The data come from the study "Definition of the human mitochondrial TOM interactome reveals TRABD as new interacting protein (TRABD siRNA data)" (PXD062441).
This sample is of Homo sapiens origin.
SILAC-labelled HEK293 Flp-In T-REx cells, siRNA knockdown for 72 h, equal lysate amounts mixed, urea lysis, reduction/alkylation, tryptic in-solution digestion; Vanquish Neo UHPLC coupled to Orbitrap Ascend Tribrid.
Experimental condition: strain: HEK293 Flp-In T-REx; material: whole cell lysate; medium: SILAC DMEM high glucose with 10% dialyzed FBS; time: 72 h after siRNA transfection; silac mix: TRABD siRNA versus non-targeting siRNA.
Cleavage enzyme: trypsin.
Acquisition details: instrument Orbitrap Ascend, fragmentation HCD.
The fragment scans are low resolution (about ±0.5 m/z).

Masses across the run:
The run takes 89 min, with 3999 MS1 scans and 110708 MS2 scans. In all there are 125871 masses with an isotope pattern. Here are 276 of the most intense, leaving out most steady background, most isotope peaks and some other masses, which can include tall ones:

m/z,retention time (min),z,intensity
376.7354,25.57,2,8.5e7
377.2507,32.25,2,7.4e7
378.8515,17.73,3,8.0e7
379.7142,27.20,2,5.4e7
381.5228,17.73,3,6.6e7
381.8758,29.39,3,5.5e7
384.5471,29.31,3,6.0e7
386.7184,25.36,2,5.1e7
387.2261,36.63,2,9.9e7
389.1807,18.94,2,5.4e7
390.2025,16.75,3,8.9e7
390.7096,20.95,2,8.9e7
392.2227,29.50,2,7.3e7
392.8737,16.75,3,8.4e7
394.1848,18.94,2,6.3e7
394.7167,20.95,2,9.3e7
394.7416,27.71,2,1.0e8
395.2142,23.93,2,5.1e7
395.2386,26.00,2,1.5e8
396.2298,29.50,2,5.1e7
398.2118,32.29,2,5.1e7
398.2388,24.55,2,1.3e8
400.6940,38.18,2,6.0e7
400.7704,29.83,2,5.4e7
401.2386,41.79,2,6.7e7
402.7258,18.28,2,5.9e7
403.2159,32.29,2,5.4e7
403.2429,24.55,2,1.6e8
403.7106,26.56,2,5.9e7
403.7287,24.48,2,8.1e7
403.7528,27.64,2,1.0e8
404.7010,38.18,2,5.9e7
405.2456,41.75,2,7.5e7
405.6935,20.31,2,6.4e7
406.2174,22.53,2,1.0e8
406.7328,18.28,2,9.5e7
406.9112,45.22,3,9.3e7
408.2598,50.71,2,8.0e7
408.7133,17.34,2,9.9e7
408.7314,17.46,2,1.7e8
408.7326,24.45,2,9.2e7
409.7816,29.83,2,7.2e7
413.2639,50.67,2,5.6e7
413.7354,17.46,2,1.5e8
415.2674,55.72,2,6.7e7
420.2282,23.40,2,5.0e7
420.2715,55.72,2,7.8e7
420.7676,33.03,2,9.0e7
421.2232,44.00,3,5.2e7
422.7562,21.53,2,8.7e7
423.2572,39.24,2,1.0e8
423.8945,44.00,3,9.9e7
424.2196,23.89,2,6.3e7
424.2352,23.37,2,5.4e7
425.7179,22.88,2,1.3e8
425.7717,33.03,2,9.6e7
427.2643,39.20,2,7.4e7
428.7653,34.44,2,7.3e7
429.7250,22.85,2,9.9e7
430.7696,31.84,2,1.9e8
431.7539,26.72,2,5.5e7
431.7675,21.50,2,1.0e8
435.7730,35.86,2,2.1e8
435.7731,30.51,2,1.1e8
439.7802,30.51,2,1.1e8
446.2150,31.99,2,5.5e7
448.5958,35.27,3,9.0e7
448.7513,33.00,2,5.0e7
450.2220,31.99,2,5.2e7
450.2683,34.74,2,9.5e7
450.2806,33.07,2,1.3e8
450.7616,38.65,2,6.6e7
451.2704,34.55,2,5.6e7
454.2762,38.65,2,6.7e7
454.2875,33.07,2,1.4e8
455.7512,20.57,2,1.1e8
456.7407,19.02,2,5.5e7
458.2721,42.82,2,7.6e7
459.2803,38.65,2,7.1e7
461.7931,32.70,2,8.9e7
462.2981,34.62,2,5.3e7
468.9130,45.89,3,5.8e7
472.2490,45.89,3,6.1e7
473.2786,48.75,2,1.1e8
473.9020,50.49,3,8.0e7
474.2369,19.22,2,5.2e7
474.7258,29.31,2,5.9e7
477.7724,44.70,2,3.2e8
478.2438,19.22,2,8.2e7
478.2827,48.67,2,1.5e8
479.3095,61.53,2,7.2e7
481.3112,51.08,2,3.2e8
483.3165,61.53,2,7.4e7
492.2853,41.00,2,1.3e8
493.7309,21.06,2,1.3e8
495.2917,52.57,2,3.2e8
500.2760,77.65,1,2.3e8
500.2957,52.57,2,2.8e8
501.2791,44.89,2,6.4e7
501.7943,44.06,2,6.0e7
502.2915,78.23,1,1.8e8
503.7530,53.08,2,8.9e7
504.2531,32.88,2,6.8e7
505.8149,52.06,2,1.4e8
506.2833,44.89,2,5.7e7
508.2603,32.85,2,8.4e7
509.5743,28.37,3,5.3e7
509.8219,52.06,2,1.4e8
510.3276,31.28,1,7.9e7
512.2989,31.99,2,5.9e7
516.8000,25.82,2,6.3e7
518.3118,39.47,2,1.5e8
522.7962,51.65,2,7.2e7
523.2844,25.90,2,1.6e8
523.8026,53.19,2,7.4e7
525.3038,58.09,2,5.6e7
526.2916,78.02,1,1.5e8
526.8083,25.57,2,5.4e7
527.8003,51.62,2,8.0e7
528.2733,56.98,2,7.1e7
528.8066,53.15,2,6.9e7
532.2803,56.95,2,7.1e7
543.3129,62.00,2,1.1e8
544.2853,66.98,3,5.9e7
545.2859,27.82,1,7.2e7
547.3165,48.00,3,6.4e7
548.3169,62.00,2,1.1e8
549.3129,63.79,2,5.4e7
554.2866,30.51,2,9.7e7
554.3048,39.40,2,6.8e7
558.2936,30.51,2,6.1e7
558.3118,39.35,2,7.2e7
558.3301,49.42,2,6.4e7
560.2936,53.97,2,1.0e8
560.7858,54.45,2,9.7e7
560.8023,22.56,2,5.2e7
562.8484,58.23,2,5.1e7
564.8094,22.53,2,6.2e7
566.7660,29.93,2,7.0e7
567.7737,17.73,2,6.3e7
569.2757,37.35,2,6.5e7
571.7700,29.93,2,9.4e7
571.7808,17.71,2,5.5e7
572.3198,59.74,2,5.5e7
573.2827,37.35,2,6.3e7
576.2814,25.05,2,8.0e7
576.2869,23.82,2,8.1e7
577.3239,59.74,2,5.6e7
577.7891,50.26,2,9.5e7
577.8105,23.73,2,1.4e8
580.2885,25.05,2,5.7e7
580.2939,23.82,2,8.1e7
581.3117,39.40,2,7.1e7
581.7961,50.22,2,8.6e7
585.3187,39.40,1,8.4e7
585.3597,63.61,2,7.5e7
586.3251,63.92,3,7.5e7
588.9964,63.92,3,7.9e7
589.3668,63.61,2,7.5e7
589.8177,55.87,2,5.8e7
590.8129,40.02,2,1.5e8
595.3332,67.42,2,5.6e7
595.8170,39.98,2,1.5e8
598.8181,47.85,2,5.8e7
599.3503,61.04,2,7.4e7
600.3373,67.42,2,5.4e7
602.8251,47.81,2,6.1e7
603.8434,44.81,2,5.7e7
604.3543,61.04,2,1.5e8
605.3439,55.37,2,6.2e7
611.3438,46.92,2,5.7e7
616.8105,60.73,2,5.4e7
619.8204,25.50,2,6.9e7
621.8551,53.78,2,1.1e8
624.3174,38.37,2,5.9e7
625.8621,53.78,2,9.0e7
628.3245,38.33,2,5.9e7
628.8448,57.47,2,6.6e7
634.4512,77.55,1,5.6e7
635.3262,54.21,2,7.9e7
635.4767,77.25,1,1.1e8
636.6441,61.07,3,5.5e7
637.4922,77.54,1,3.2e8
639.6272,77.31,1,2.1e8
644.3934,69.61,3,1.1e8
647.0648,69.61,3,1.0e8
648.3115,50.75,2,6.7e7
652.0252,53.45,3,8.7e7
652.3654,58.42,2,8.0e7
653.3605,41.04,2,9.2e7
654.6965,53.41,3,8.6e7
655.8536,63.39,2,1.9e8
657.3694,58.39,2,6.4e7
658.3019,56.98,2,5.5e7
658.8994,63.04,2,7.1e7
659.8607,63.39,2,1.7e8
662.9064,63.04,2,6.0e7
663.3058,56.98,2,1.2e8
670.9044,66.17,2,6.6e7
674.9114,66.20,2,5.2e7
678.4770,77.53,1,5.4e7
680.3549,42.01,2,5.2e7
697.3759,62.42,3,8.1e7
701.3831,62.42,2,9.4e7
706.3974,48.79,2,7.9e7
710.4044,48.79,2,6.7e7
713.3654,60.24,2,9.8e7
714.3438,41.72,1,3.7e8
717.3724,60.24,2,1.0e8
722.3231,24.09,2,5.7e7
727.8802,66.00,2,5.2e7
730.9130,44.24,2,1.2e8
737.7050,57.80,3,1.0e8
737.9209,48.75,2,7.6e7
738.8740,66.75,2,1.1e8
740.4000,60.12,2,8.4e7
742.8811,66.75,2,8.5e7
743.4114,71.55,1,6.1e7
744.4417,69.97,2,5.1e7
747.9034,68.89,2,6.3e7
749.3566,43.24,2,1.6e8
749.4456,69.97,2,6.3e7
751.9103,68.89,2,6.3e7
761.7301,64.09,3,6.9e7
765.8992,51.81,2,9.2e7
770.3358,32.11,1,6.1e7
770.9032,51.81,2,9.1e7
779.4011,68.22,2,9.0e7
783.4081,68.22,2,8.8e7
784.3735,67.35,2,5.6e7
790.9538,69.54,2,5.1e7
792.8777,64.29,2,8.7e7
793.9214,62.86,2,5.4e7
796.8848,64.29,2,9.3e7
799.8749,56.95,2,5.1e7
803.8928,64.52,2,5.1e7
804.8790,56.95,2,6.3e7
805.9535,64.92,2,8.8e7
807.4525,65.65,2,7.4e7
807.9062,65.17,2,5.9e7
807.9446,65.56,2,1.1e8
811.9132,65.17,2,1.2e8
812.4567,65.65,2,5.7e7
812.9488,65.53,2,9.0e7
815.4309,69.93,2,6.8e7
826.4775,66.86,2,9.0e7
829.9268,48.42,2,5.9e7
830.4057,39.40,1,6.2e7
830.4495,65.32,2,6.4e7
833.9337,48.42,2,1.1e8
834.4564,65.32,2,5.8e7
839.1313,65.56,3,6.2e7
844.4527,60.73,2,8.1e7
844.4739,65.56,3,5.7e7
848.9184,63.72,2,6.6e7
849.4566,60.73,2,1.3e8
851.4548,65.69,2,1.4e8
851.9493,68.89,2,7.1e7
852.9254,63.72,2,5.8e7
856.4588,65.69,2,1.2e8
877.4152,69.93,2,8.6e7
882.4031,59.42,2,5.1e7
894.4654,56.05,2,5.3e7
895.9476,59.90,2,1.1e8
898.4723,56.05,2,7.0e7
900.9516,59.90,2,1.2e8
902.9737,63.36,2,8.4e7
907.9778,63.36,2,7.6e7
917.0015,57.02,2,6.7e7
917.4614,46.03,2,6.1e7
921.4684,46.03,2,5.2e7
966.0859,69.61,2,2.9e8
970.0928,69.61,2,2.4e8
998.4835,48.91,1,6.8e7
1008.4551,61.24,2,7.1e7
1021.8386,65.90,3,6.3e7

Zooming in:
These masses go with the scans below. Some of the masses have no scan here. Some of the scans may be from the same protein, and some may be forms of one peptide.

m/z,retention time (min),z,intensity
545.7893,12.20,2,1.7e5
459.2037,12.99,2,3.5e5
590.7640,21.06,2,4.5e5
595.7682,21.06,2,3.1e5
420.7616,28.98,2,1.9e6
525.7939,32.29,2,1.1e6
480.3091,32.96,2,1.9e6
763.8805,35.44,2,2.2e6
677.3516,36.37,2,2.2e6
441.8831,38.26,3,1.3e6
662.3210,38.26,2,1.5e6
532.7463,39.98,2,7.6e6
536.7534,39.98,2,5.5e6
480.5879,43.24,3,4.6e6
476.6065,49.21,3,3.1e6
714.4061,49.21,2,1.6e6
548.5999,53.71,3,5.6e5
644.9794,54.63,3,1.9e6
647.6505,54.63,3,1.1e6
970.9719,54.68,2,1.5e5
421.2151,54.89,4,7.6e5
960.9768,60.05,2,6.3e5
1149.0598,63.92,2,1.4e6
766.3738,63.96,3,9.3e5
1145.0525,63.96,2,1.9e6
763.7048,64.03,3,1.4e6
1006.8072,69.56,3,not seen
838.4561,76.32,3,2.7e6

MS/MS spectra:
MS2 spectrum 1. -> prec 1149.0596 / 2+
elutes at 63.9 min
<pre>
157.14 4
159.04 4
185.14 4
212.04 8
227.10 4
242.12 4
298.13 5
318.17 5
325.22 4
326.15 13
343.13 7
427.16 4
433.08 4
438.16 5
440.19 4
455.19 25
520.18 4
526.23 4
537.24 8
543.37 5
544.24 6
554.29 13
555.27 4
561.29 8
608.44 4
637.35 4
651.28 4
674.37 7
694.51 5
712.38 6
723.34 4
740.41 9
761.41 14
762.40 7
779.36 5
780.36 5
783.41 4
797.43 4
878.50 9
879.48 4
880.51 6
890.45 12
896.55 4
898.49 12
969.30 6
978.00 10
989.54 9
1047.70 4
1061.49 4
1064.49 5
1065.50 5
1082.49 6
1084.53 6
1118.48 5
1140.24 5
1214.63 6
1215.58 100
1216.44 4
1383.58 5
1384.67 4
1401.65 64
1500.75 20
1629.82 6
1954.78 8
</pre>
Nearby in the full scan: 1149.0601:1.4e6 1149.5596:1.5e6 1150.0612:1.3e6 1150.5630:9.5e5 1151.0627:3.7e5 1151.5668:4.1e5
Fragment assignments:
- y2 +YK(+8), 318.17
- y3 +D, 433.08
- y4 +Q, 561.29
- y5 +L, 674.37
- y6 +S, 761.41
- y7 +E, 890.45
- y8 +V, 989.54
- y9 +E, 1118.48
- y10 +P, 1215.58
- y10^2, 608.44
- y11 +W, 1401.65
- y12 +V, 1500.75
- y13 +E, 1629.82
- y16 +PNN, 1954.78
- y16^2, 978.00
- b2 +AL, 185.14
- b3 +G, 242.12
- b4 +T, 343.13
- b5 +P, 440.19
- b6 +N, 554.29
- b8 +NE, 797.43
- b9 +V, 896.55
- b10 +W, 1082.49
- y4-H2O, 543.37
- y4-NH3, 544.24
- y11-H2O, 1383.58
- b4-H2O, 325.22
- b4-NH3, 326.15
- b6-NH3, 537.24
- b7-NH3, 651.28
- b8-H2O, 779.36
- b8-NH3, 780.36
- b9-H2O, 878.50
- b10-H2O, 1064.49
- b10-NH3, 1065.50
- a2, 157.14
- a6, 526.23
- parent-H2O^2, 1140.24
- Imm-W, 159.04
- b6 iso1, 555.27
- y6 iso1, 762.40
- y10 iso1, 1216.44
Peptide call: ALGTPNNEVWPEVESLQDYK(+8) [confident]

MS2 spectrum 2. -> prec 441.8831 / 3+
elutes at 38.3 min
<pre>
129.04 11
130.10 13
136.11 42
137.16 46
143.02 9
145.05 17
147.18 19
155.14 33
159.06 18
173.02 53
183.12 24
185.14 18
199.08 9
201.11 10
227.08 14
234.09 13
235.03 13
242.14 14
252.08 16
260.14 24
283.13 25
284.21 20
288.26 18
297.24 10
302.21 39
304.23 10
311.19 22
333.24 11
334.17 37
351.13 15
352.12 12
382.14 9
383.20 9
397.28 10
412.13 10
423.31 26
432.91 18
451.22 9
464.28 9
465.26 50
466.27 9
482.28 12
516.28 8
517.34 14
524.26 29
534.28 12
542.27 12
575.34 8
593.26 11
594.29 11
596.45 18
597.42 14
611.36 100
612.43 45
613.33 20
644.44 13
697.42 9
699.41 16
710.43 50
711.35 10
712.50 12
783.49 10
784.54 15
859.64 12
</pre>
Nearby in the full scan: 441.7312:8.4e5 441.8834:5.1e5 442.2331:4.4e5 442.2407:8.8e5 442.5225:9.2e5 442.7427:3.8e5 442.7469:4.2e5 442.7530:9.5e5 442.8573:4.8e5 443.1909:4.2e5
Fragment assignments:
- y1 +K(+8), 155.14
- y2 +F, 302.21
- y5 +SFY, 699.41
- b2 +DK(+8), 252.08
- b3 +V, 351.13
- y1-H2O, 137.16
- y4-H2O, 594.29
- b2-H2O, 234.09
- b3-H2O, 333.24
- b3-NH3, 334.17
- y3 or b4, 465.26
- Imm-Y, 136.11
Peptide call: DK(+8)VNC(cam)SFYFK(+8) [confident]

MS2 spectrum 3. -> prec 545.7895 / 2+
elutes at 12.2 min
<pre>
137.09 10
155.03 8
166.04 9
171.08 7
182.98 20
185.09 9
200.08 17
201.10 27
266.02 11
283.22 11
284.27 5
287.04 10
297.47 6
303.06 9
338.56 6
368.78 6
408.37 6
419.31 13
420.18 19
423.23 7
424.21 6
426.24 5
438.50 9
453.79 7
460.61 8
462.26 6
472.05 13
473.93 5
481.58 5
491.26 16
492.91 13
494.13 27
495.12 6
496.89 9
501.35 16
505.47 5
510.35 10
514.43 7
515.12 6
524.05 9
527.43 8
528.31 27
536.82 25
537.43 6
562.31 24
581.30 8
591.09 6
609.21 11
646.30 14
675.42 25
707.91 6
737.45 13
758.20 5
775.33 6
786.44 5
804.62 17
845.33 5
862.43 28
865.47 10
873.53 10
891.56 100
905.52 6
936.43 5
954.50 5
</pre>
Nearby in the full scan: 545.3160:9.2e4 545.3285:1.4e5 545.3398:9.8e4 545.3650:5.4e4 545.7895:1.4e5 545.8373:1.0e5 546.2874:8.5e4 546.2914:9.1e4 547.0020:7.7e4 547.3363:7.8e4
Fragment assignments:
- y1 +K(+8), 155.03
- y2 +Q, 283.22
- y3 +H, 420.18
- y4 +A, 491.26
- y5 +A, 562.31
- y6 +L, 675.42
- y8 +SE, 891.56
- y9^2 +Q, 510.35
- b2 +AQ, 200.08
- b3 +S, 287.04
- b9, 936.43
- y1-H2O, 137.09
- y7-H2O, 786.44
- b2-NH3, 182.98
- parent-H2O^2, 536.82
Peptide call: AQSELAAHQK(+8) [confident]

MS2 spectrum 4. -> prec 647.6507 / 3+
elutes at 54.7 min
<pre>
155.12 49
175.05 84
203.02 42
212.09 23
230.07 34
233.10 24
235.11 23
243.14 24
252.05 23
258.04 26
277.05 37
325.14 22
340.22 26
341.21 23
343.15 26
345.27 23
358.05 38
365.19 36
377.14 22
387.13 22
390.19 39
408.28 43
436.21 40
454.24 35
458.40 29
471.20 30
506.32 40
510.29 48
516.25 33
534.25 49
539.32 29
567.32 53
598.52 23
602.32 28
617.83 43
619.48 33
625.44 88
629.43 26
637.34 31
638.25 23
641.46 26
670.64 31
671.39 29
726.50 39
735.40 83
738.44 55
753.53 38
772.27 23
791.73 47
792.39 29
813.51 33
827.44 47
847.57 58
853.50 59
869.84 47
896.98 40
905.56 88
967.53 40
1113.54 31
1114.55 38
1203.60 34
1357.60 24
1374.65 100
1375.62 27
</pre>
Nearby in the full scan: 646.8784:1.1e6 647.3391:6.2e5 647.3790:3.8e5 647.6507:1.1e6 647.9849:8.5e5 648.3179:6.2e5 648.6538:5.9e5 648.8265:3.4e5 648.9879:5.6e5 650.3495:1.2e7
Fragment assignments:
- y1 +K(+8), 155.12
- y4 +NQI, 510.29
- y5 +D, 625.44
- y6 +L, 738.44
- y7 +D, 853.50
- y8 +N, 967.53
- y9 +F, 1114.55
- y11 +PY, 1374.65
- y13^2 +NH, 813.51
- y14^2 +L, 869.84
- y15^2 +A, 905.56
- b2 +MA, 203.02
- b5 +LNH, 567.32
- b7 +PY, 827.44
- b10 +FND, 1203.60
- b10^2, 602.32
- a2, 175.05
- a5, 539.32
- y11 iso1, 1375.62
Peptide call: MALNHPYFNDLDNQIK(+8) [confident]

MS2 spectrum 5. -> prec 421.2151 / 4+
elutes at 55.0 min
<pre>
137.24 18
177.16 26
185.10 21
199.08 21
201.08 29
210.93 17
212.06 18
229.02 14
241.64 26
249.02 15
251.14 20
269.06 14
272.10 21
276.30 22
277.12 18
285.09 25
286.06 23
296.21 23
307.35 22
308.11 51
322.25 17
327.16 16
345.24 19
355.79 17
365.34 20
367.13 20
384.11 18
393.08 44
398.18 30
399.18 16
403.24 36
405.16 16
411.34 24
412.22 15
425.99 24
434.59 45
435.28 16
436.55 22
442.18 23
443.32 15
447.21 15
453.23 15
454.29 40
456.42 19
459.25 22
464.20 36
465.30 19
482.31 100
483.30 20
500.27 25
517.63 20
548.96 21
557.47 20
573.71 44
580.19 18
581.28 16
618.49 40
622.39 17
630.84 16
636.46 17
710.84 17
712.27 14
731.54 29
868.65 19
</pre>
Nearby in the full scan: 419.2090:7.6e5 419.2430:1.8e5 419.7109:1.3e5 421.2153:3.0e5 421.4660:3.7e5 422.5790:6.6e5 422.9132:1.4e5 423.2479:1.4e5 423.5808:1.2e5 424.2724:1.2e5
Fragment assignments:
- y1 +R(+10), 185.10
- y2 +S, 272.10
- y4 +PI, 482.31
- y5 +K(+8), 618.49
- y6 +L, 731.54
- y7 +H, 868.65
- y7^2, 434.59
- y9^2 +FM, 573.71
- y10^2 +N, 630.84
- y11^2 +C(cam), 710.84
- y8^2 or b13^3, 500.27
- y4 iso1, 483.30
Peptide call: GGFC(cam)NFMHLK(+8)PISR(+10) [confident]

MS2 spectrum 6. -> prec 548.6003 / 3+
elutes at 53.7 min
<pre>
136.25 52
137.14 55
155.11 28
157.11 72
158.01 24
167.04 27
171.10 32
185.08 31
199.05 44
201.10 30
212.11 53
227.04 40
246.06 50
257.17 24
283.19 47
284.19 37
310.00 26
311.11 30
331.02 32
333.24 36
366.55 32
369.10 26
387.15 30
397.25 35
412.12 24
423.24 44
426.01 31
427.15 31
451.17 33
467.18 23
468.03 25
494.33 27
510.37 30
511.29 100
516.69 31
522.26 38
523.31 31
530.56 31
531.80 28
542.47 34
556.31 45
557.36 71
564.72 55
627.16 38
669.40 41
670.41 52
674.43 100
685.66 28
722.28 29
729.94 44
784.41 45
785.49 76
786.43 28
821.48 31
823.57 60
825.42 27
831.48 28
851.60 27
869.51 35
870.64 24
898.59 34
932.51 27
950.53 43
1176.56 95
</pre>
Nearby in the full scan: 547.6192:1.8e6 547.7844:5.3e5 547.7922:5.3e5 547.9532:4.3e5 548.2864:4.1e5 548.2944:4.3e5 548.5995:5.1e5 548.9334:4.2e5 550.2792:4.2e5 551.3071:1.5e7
Fragment assignments:
- y1 +R(+10), 185.08
- y2 +V, 284.19
- y3 +L, 397.25
- y4 +N, 511.29
- y5 +Y, 674.43
- y6 +F, 821.48
- y7 +E, 950.53
- y9 +PE, 1176.56
- y11^2 +GH, 685.66
- b5^2, 283.19
- b7^2 +EE, 412.12
- y1-H2O, 167.04
- y4-NH3, 494.33
- y7-H2O, 932.51
- a2, 246.06
- Imm-Y, 136.25
Peptide call: C(cam)LGHPEEFYNLVR(+10) [confident]

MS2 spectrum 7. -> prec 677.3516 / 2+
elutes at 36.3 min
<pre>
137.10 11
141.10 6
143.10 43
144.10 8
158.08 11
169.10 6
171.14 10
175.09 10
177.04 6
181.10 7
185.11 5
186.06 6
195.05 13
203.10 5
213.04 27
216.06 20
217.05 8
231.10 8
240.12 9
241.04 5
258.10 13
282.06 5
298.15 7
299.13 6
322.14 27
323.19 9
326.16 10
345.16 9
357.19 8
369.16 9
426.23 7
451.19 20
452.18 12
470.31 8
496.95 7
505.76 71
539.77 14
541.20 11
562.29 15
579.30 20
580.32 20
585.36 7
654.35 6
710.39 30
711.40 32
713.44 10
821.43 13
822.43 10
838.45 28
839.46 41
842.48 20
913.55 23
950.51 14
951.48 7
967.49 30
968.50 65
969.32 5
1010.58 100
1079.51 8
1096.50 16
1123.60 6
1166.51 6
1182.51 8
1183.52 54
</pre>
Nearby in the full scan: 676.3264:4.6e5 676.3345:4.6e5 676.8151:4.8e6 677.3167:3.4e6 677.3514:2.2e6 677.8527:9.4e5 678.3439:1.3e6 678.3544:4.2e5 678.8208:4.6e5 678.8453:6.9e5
Fragment assignments:
- y4, 470.31
- y5 +D, 585.36
- y6 +Q, 713.44
- y7 +E, 842.48
- y8 +A, 913.55
- y9 +P, 1010.58
- y9^2, 505.76
- y10 +L, 1123.60
- y10^2, 562.29
- b2 +ET, 231.10
- y1-H2O, 137.10
- y9-H2O^2, 496.95
- b2-H2O, 213.04
- b3-H2O, 326.16
- b11-NH3, 1182.51
- a2, 203.10
Peptide call: ETLPAEQDLTTK(+8) [confident]

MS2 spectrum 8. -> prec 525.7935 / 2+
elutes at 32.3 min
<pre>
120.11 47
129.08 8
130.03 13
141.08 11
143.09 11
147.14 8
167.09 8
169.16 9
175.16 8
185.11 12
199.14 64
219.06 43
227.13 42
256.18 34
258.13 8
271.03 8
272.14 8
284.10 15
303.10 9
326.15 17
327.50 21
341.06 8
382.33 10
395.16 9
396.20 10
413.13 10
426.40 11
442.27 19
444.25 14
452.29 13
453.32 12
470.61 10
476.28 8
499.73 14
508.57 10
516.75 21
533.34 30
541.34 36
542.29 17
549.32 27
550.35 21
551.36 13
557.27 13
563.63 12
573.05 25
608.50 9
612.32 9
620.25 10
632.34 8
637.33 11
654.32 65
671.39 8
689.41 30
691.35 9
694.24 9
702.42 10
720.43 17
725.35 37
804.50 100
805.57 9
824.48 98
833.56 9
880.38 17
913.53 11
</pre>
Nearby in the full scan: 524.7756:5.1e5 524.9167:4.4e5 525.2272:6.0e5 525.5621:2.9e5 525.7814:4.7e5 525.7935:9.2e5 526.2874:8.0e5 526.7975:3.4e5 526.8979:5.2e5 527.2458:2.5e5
Fragment assignments:
- y1 +R(+10), 185.11
- y2 +A, 256.18
- y4 +AD, 442.27
- y5 +D, 557.27
- y6 +P, 654.32
- y7 +A, 725.35
- y8 +V, 824.48
- b2 +LI, 227.13
- b3 +V, 326.15
- y1-H2O, 167.09
- y6-NH3, 637.33
- b5-H2O, 476.28
- a2, 199.14
- parent-H2O^2, 516.75
Peptide call: LIVAPDADAR(+10) [confident]

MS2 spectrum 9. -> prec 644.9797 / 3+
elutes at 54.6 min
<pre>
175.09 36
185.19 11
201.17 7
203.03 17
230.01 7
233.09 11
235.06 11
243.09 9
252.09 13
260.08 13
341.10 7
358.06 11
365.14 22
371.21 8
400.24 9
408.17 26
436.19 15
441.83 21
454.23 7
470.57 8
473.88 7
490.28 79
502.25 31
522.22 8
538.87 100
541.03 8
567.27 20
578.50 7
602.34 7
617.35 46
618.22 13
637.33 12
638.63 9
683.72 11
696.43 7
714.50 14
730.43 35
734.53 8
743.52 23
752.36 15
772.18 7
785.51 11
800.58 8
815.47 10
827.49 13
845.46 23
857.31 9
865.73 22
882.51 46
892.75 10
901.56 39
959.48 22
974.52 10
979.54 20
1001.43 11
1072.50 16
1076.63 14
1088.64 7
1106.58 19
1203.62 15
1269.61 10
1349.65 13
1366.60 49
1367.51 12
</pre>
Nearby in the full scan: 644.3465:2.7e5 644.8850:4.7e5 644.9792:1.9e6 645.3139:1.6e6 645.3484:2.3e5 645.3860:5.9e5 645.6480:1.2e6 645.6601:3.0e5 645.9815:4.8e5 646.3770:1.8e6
Relative to scan 4, this peptide measures about 8.01 Da lighter. Recurring here: that scan's b2, b5, b7, b10 and b10^2. Moved by the same mass: scan 4's y4 to 502.25, y5 to 617.35, y6 to 730.43, y7 to 845.46, y8 to 959.48.
Fragment assignments:
- y2 +IK, 260.08
- y4 +NQ, 502.25
- y5 +D, 617.35
- y6 +L, 730.43
- y7 +D, 845.46
- y8 +N, 959.48
- y9 +F, 1106.58
- y10 +Y, 1269.61
- y11 +P, 1366.60
- y11^2, 683.72
- y12^2 +H, 752.36
- y15^2 +ALN, 901.56
- b2 +MA, 203.03
- b5 +LNH, 567.27
- b7 +PY, 827.49
- b8 +F, 974.52
- b10 +ND, 1203.62
- b10^2, 602.34
- y3-NH3, 371.21
- y11-NH3, 1349.65
- y12-H2O^2, 743.52
- y13-H2O^2, 800.58
- a2, 175.09
- y5 iso1, 618.22
- y11 iso1, 1367.51
Peptide call: MALNHPYFNDLDNQIK [confident]

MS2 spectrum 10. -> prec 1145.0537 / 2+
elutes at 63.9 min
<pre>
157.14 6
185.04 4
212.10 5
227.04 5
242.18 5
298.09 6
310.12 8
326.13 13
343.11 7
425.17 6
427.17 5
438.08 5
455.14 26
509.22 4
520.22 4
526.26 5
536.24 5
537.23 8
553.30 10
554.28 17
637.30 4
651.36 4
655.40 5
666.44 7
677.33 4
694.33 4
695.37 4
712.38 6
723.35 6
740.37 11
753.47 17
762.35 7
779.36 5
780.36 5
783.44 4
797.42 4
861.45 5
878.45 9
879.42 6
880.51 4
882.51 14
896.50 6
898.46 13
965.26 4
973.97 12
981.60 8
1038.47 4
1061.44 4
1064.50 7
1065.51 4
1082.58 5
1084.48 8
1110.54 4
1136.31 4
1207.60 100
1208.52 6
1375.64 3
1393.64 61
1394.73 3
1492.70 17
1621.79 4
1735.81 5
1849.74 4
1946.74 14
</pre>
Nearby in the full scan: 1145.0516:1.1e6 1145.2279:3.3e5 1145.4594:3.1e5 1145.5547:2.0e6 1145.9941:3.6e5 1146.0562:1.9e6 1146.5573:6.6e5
Relative to scan 1, the neutral mass is about 8.01 Da lighter. Recurring here: scan 1's b2, b3, b4, b6, b8, b9 and b10. Shifted by that mass: that scan's y2 to 310.12, y3 to 425.17, y4 to 553.30, y5 to 666.44, y6 to 753.47.
Fragment assignments:
- y2 +YK, 310.12
- y3 +D, 425.17
- y4 +Q, 553.30
- y5 +L, 666.44
- y6 +S, 753.47
- y7 +E, 882.51
- y8 +V, 981.60
- y9 +E, 1110.54
- y10 +P, 1207.60
- y11 +W, 1393.64
- y12 +V, 1492.70
- y13 +E, 1621.79
- y14 +N, 1735.81
- y15 +N, 1849.74
- y16 +P, 1946.74
- y16^2, 973.97
- b2 +AL, 185.04
- b3 +G, 242.18
- b4 +T, 343.11
- b6 +PN, 554.28
- b8 +NE, 797.42
- b9 +V, 896.50
- b10 +W, 1082.58
- y11-H2O, 1375.64
- b4-NH3, 326.13
- b6-NH3, 537.23
- b7-NH3, 651.36
- b8-H2O, 779.36
- b9-H2O, 878.45
- b10-H2O, 1064.50
- a2, 157.14
- a6, 526.26
- y10 iso1, 1208.52
- y11 iso1, 1394.73
Peptide call: ALGTPNNEVWPEVESLQDYK [confident]

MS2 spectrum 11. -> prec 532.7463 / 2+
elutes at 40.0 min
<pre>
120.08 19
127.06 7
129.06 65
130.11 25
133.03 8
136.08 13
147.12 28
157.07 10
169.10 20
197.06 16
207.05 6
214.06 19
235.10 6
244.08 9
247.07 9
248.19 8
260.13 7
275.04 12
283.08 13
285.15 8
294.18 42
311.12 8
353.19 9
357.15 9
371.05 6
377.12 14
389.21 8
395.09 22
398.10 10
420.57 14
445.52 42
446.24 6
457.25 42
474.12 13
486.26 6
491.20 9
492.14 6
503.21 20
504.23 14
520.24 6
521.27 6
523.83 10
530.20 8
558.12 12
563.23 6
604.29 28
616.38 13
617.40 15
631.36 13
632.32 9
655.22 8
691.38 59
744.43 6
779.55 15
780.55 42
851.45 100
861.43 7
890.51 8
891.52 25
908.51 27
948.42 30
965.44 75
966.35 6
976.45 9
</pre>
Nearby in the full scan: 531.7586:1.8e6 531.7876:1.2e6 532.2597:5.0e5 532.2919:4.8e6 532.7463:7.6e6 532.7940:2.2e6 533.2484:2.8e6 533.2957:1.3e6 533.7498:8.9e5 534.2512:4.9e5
Fragment assignments:
- y1 +K, 147.12
- y2 +F, 294.18
- y3 +Y, 457.25
- y4 +F, 604.29
- y5 +S, 691.38
- y6 +C(cam), 851.45
- y7 +N, 965.44
- b2 +VN, 214.06
- y1-H2O, 129.06
- y7-NH3, 948.42
- b2-NH3, 197.06
- b3-NH3, 357.15
- parent-H2O^2, 523.83
- Imm-F, 120.08
- Imm-Y, 136.08
- y7 iso1, 966.35
Peptide call: VNC(cam)SFYFK [confident]

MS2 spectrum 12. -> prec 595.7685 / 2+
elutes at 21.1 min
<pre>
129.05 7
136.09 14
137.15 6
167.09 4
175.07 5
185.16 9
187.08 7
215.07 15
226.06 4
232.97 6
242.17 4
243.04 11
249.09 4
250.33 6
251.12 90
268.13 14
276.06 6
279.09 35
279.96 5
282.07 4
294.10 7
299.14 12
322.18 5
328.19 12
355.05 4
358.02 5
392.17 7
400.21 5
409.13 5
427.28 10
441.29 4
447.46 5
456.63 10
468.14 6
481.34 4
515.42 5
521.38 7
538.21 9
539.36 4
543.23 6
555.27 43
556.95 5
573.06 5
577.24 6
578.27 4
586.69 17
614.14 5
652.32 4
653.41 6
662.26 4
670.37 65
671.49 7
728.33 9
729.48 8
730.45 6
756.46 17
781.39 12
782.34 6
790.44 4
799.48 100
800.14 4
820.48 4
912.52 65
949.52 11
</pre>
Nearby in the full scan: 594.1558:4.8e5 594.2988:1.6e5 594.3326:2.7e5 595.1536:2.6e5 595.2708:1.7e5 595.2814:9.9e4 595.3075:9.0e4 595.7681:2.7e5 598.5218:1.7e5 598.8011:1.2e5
Fragment assignments:
- y1 +R(+10), 185.16
- y2 +G, 242.17
- y3 +G, 299.14
- y4 +Q, 427.28
- y5 +Q, 555.27
- y6 +D, 670.37
- y7 +E, 799.48
- y8 +L, 912.52
- y8^2, 456.63
- b2 +DY, 279.09
- b3 +L, 392.17
- b4 +E, 521.38
- b8, 949.52
- y1-H2O, 167.09
- y6-H2O, 652.32
- y6-NH3, 653.41
- y7-H2O, 781.39
- a2, 251.12
- y9^2 or y5-NH3, 538.21
- parent-H2O^2, 586.69
- Imm-Y, 136.09
- y6 iso1, 671.49
Peptide call: DYLEDQQGGR(+10) [confident]

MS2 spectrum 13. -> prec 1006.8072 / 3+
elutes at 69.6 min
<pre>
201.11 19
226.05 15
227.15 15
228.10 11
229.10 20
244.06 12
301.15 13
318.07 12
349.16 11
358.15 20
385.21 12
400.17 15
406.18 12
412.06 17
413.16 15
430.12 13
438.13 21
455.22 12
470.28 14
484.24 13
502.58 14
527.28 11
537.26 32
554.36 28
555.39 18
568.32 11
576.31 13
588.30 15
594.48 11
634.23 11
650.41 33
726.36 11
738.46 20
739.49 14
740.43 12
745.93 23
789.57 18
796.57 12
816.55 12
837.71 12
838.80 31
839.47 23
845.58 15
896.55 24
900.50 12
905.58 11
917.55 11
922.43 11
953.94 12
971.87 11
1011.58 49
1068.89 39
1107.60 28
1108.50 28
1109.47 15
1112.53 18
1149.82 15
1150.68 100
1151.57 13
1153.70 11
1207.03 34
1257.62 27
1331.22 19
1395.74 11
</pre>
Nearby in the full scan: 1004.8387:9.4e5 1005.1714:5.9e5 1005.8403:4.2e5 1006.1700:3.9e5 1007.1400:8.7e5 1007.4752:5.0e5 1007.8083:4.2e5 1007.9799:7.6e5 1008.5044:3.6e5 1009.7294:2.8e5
Fragment assignments:
- y4, 576.31
- y12^2, 745.93
- y13^2 +S, 789.57
- y15^2 +DV, 896.55
- y16^2 +D, 953.94
- y17^2 +D, 1011.58
- y18^2 +D, 1068.89
- y19^2 +Y, 1150.68
- y20^2 +I, 1207.03
- y21^2 +T, 1257.62
- y22^2 +F, 1331.22
- y23^2 +E, 1395.74
- b2 +DL, 229.10
- b3 +E, 358.15
- b9, 1112.53
- b5-H2O, 588.30
- a2, 201.11
- y14^2 or y21^3, 838.80
Peptide call: DLEFTIYDDDDVSPFLEGLEER(+10)PQR(+10) [confident]

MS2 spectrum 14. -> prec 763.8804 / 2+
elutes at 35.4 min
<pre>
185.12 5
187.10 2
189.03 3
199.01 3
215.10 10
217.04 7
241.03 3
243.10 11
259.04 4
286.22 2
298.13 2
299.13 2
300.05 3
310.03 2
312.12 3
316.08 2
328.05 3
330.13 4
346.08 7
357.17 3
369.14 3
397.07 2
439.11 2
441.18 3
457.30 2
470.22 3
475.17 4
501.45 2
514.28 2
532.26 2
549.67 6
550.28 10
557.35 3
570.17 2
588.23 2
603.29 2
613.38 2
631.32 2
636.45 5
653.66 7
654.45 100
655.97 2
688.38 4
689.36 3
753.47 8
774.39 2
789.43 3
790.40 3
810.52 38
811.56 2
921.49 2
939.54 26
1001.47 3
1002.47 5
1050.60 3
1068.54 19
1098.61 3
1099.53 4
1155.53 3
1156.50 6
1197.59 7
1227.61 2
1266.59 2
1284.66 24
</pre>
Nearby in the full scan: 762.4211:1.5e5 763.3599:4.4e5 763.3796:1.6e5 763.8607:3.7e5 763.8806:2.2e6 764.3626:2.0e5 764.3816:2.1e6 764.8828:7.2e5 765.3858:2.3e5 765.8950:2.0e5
Fragment assignments:
- y1 +R(+10), 185.12
- y2 +I, 298.13
- y3 +A, 369.14
- y5 +ST, 557.35
- y6 +P, 654.45
- y7 +V, 753.47
- y8 +G, 810.52
- y9 +E, 939.54
- y10 +E, 1068.54
- y11 +E, 1197.59
- y12 +S, 1284.66
- b2 +LE, 243.10
- b3 +S, 330.13
- b5 +EE, 588.23
- b7 +EG, 774.39
- y6-H2O, 636.45
- y9-H2O, 921.49
- y10-H2O, 1050.60
- y12-H2O, 1266.59
- b3-H2O, 312.12
- b4-H2O, 441.18
- b5-H2O, 570.17
- a2, 215.10
- y8 iso1, 811.56
Peptide call: LESEEEGVPSTAIR(+10) [confident]

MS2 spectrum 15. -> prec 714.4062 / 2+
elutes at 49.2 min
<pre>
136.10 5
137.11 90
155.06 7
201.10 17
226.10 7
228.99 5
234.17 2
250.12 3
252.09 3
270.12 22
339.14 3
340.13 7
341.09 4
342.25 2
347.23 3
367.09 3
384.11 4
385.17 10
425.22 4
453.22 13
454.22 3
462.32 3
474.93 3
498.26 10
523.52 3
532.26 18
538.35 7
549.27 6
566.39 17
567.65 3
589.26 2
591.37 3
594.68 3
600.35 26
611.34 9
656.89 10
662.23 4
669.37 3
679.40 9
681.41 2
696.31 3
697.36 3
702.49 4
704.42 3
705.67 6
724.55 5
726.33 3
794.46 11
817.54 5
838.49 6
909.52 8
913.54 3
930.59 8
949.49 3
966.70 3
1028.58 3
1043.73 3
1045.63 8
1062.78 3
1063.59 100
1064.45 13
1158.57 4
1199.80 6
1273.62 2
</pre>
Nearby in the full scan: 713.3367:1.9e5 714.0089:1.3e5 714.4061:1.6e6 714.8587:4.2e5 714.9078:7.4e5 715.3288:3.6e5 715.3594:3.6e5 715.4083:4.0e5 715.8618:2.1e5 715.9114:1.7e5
Fragment assignments:
- y1 +K(+8), 155.06
- y2 +D, 270.12
- y3 +D, 385.17
- y4 +I, 498.26
- y5 +L, 611.34
- y6 +L, 724.55
- y7 +N, 838.49
- y9 +PQ, 1063.59
- y9^2, 532.26
- y10 +K(+8), 1199.80
- y10^2, 600.35
- y11^2 +L, 656.89
- b2 +DL, 228.99
- b4 +K(+8)P, 462.32
- b6 +QN, 704.42
- b7 +L, 817.54
- b8 +L, 930.59
- b9 +I, 1043.73
- b10 +D, 1158.57
- b11 +D, 1273.62
- y1-H2O, 137.11
- y2-H2O, 252.09
- y3-H2O, 367.09
- y8-NH3, 949.49
- y9-H2O, 1045.63
- b3-H2O, 347.23
- b8-NH3, 913.54
- a2, 201.10
- y9 iso1, 1064.45
Peptide call: DLK(+8)PQNLLIDDK(+8) [confident]

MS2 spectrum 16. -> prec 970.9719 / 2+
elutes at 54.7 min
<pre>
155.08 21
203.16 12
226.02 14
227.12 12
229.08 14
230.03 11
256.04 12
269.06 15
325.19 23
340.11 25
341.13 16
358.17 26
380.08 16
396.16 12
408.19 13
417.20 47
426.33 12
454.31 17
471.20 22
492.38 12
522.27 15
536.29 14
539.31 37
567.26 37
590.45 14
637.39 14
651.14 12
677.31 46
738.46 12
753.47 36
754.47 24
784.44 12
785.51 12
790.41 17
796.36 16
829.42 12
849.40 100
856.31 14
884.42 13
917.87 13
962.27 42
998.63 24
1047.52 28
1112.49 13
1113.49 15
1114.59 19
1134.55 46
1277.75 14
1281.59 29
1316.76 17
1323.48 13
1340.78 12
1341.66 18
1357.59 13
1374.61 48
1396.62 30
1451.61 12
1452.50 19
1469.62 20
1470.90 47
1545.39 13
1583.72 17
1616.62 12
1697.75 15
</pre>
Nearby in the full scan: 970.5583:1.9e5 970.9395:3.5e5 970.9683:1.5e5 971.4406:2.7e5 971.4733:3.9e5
The same neutral mass as scan 4, in a different charge state and at about the same time. Shared peaks include that scan's b2, b5, y1, y6, y9 and y11.
Fragment assignments:
- y1 +K(+8), 155.08
- y3 +QI, 396.16
- y6 +LDN, 738.46
- y9 +FND, 1114.59
- y10 +Y, 1277.75
- y11 +P, 1374.61
- b2 +MA, 203.16
- b5 +LNH, 567.26
- y4-H2O, 492.38
- a5, 539.31
- parent-H2O^2, 962.27
Peptide call: MALNHPYFNDLDNQIK(+8) [confident]

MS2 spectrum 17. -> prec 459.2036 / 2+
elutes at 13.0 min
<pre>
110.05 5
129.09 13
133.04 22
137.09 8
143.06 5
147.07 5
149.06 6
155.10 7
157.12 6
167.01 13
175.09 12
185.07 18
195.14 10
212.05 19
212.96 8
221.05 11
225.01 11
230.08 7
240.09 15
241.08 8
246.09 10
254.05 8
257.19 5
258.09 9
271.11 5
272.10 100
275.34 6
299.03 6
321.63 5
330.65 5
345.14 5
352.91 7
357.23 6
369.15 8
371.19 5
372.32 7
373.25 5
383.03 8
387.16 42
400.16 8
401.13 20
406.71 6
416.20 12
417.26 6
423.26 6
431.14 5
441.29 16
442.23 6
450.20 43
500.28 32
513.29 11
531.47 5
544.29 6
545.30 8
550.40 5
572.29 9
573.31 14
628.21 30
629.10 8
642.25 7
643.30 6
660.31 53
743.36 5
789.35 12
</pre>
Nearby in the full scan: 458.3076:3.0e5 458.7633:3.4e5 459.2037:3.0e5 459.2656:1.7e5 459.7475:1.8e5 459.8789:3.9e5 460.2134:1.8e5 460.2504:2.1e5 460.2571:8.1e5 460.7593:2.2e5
Fragment assignments:
- y1 +R(+10), 185.07
- y2 +S, 272.10
- y3 +D, 387.16
- y4 +L, 500.28
- y5 +C(cam), 660.31
- y5^2, 330.65
- y6 +E, 789.35
- b2 +QE, 258.09
- y1-H2O, 167.01
- y2-H2O, 254.05
- y3-H2O, 369.15
- y5-H2O, 642.25
- b2-H2O, 240.09
- b3-H2O, 400.16
- b3-NH3, 401.13
- b4-H2O, 513.29
- b5-H2O, 628.21
- a2, 230.08
- parent-H2O^2, 450.20
- b5-H2O iso1, 629.10
Peptide call: QEC(cam)LDSR(+10) [confident]

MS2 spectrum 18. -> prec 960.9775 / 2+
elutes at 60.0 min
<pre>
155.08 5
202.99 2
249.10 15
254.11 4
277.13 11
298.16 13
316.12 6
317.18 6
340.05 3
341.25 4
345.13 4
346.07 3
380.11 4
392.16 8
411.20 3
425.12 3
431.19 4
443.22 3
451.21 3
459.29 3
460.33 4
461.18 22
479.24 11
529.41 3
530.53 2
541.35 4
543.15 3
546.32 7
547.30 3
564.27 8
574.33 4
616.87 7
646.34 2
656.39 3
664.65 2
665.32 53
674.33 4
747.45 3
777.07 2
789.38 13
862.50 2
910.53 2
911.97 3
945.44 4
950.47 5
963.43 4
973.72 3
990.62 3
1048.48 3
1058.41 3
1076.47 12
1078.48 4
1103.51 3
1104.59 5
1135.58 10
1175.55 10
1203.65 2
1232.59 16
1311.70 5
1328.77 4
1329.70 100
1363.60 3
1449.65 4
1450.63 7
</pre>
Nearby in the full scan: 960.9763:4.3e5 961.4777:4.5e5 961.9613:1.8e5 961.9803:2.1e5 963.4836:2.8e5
Fragment assignments:
- y1 +K(+8), 155.08
- y2 +V, 254.11
- y5 +SSL, 541.35
- y6 +D, 656.39
- y8 +YM, 950.47
- y9 +Q, 1078.48
- y10 +G, 1135.58
- y11 +P, 1232.59
- y11^2, 616.87
- y12 +P, 1329.70
- y12^2, 665.32
- b2 +YL, 277.13
- b3 +D, 392.16
- b4 +S, 479.24
- y12-H2O, 1311.70
- b4-H2O, 461.18
- b5-H2O, 574.33
- b12-NH3, 1363.60
- b13-H2O, 1449.65
- b13-NH3, 1450.63
- a2, 249.10
- a4, 451.21
- a5, 564.27
Peptide call: YLDSIPPGQYMDSSLVK(+8) [confident]

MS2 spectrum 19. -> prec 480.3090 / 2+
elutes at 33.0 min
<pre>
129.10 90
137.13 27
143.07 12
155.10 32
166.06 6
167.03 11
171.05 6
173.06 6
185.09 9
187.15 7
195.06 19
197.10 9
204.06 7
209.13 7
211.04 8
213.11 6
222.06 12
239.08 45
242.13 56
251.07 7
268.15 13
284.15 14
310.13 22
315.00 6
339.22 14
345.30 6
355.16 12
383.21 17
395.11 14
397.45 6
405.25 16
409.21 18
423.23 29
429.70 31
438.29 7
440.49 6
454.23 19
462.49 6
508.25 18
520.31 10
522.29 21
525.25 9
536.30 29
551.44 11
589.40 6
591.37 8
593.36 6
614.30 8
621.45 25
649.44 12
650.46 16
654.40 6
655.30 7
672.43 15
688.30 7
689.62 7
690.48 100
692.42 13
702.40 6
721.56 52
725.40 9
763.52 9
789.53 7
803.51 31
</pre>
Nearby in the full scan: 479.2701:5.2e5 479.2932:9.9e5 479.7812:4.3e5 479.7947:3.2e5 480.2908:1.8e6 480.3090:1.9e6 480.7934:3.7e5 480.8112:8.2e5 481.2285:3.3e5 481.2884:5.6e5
Fragment assignments:
- y1 +K(+8), 155.10
- y2 +L, 268.15
- y3 +A, 339.22
- y4 +V, 438.29
- y5 +L, 551.44
- y6 +V, 650.46
- y7 +A, 721.56
- y8^2 +H, 429.70
- b2 +TH, 239.08
- b3 +A, 310.13
- b4 +V, 409.21
- b5 +L, 522.29
- b6 +V, 621.45
- b7 +A, 692.42
- y1-H2O, 137.13
- y2-NH3, 251.07
- a2, 211.04
- a6, 593.36
Peptide call: THAVLVALK(+8) [confident]

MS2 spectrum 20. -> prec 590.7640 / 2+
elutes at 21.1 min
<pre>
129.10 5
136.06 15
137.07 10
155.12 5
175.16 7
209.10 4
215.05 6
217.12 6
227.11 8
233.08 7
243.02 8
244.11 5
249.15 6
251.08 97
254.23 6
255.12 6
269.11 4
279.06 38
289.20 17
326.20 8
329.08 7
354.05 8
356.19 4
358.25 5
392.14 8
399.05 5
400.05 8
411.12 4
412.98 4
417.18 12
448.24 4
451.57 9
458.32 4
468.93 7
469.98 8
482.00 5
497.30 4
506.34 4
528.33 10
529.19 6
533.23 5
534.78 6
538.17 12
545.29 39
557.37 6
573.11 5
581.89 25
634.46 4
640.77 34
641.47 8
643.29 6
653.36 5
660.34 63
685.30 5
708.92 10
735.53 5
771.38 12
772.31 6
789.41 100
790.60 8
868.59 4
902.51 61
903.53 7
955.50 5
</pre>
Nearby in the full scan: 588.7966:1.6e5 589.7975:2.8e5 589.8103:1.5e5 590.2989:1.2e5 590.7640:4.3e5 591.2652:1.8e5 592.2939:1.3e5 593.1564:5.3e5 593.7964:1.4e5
Relative to scan 12, the neutral mass is about 10.01 Da lighter. Shared peaks include scan 12's b2 and b3. Shifted by that mass: that scan's y1 to 175.16, y3 to 289.20, y4 to 417.18, y5 to 545.29, y6 to 660.34.
Fragment assignments:
- y1 +R, 175.16
- y3 +GG, 289.20
- y4 +Q, 417.18
- y5 +Q, 545.29
- y6 +D, 660.34
- y7 +E, 789.41
- y8 +L, 902.51
- y8^2, 451.57
- b2 +DY, 279.06
- b3 +L, 392.14
- y2-NH3, 215.05
- y5-NH3, 528.33
- y6-NH3, 643.29
- y7-H2O, 771.38
- a2, 251.08
- parent-H2O^2, 581.89
- Imm-Y, 136.06
- y7 iso1, 790.60
- y8 iso1, 903.53
Peptide call: DYLEDQQGGR [confident]

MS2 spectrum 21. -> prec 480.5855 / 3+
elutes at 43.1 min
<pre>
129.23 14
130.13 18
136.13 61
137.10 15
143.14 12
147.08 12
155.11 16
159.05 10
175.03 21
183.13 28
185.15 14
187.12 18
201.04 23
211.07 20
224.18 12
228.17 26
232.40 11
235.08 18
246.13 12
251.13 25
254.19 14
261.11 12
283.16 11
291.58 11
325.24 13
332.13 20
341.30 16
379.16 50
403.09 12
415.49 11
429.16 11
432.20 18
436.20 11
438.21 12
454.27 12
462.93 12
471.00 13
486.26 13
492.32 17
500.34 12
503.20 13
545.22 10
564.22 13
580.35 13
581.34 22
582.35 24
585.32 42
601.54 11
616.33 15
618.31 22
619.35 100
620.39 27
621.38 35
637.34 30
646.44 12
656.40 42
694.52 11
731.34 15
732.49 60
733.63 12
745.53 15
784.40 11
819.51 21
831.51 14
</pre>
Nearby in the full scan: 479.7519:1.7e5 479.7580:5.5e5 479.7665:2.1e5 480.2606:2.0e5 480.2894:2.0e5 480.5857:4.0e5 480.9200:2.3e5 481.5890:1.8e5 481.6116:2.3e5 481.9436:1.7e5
Fragment assignments:
- y1 +K(+8), 155.11
- y2 +V, 254.19
- y3 +A, 325.24
- y4 +E, 454.27
- y5 +M, 585.32
- y6 +A, 656.40
- y7 +Y, 819.51
- b2 +IH, 251.13
- b3 +Q, 379.16
- b4 +I, 492.32
- b5 +E, 621.38
- b6 +Y, 784.40
- Imm-Y, 136.13
Peptide call: IHQIEYAMEAVK(+8) [confident]

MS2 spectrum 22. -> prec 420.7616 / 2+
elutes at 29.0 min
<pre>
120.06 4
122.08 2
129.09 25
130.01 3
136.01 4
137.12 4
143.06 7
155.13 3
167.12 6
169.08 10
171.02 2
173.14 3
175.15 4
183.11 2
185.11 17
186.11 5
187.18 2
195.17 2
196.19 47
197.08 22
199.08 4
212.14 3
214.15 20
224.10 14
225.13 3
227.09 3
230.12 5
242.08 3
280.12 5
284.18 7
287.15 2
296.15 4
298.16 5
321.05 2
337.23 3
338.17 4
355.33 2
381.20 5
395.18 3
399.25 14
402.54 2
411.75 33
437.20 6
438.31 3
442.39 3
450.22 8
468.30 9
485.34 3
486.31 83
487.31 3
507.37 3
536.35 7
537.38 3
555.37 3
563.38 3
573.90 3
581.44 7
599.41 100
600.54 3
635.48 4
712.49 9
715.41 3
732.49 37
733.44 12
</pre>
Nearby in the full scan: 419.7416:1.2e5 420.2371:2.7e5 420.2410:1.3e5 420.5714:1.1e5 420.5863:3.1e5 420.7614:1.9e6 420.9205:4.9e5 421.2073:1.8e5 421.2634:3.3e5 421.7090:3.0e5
Fragment assignments:
- y1 +R(+10), 185.11
- y2 +I, 298.16
- y3 +T, 399.25
- y4 +S, 486.31
- y5 +I, 599.41
- y6 +I, 712.49
- b2 +QI, 242.08
- b3 +I, 355.33
- b4 +S, 442.39
- y1-H2O, 167.12
- y4-H2O, 468.30
- y5-H2O, 581.44
- b2-H2O, 224.10
- b3-H2O, 337.23
- b3-NH3, 338.17
- a2, 214.15
- parent-H2O^2, 411.75
- y4 iso1, 487.31
- y5 iso1, 600.54
Peptide call: QIISTIR(+10) [confident]

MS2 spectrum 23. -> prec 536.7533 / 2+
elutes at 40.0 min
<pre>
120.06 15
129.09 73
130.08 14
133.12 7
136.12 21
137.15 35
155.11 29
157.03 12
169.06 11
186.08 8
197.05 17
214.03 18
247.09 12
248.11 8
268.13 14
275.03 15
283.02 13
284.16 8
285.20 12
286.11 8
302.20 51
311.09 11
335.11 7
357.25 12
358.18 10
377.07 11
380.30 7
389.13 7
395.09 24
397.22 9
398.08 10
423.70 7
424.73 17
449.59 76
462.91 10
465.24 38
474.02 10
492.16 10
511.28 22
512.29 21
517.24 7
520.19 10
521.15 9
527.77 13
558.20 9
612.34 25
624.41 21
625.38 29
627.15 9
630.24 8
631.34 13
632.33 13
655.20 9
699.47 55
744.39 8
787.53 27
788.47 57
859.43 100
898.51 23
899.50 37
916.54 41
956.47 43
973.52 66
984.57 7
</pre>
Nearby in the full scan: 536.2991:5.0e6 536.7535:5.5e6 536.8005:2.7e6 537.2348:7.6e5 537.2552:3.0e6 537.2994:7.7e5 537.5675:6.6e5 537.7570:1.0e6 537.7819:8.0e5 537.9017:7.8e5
Against scan 11, the neutral mass is about 8.01 Da heavier. Shared peaks include that scan's b2. Moved by the same mass: that scan's y1 to 155.11, y2 to 302.20, y3 to 465.24, y4 to 612.34, y5 to 699.47.
Fragment assignments:
- y1 +K(+8), 155.11
- y2 +F, 302.20
- y3 +Y, 465.24
- y4 +F, 612.34
- y5 +S, 699.47
- y6 +C(cam), 859.43
- y7 +N, 973.52
- b2 +VN, 214.03
- y1-H2O, 137.15
- y2-NH3, 285.20
- b2-NH3, 197.05
- a2, 186.08
- parent-H2O^2, 527.77
- Imm-F, 120.06
- Imm-Y, 136.12
Peptide call: VNC(cam)SFYFK(+8) [confident]

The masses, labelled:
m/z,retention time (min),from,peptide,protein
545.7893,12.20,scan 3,AQSELAAHQK(+8),PSMA1
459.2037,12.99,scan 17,QEC(cam)LDSR(+10),PSMA1
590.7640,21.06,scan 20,DYLEDQQGGR,FDFT1
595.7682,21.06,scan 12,DYLEDQQGGR(+10),FDFT1
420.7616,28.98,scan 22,QIISTIR(+10),FDFT1
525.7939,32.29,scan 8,LIVAPDADAR(+10),SLC30A7
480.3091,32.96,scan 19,THAVLVALK(+8),PSMA1
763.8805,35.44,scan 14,LESEEEGVPSTAIR(+10),CDK1
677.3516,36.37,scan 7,ETLPAEQDLTTK(+8),PSMA1
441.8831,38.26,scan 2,DK(+8)VNC(cam)SFYFK(+8),U2AF1 (or a close relative)
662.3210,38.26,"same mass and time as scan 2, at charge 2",DK(+8)VNC(cam)SFYFK(+8),U2AF1 (or a close relative)
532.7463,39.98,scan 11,VNC(cam)SFYFK,U2AF1 (or a close relative)
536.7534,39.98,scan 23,VNC(cam)SFYFK(+8),U2AF1 (or a close relative)
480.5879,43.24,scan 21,IHQIEYAMEAVK(+8),PSMA1
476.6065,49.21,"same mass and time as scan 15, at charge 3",DLK(+8)PQNLLIDDK(+8),CDK1
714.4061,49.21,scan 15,DLK(+8)PQNLLIDDK(+8),CDK1
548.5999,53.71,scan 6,C(cam)LGHPEEFYNLVR(+10),FDFT1
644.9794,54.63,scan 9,MALNHPYFNDLDNQIK,CDK1
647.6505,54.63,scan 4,MALNHPYFNDLDNQIK(+8),CDK1
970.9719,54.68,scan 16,MALNHPYFNDLDNQIK(+8),CDK1
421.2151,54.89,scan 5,GGFC(cam)NFMHLK(+8)PISR(+10),U2AF1
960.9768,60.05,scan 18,YLDSIPPGQYMDSSLVK(+8),CDK1
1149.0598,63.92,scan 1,ALGTPNNEVWPEVESLQDYK(+8),CDK1
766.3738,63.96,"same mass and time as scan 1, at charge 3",ALGTPNNEVWPEVESLQDYK(+8),CDK1
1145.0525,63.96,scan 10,ALGTPNNEVWPEVESLQDYK,CDK1
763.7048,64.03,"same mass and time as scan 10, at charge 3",ALGTPNNEVWPEVESLQDYK,CDK1
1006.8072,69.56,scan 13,DLEFTIYDDDDVSPFLEGLEER(+10)PQR(+10),PSMA1
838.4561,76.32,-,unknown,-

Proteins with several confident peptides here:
- Scans 1, 4, 9, 10, 14, 15, 16 and 18: 5 peptides of Cyclin-dependent kinase 1 (CDK1, P06493). These scans cover residues 37-50, 90-106, 128-139, 219-238 and 280-295 of its 297 residues.
- Scans 2, 5, 11 and 23: 3 peptides of Splicing factor U2AF 35 kDa subunit (U2AF1, Q01081). These scans cover residues 14-23 and 166-179 of its 240 residues. 2 of the peptides could also come from a close relative.
- Scans 3, 7, 13, 17, 19 and 21: 6 peptides of Proteasome subunit alpha type-1 (PSMA1, P25786). These scans cover residues 19-30, 42-50, 52-61, 90-96, 197-208 and 218-242 of its 263 residues.
- Scans 6, 12, 20 and 22: 3 peptides of Squalene synthase (FDFT1, P37268). These scans cover residues 6-18, 219-228 and 361-367 of its 417 residues.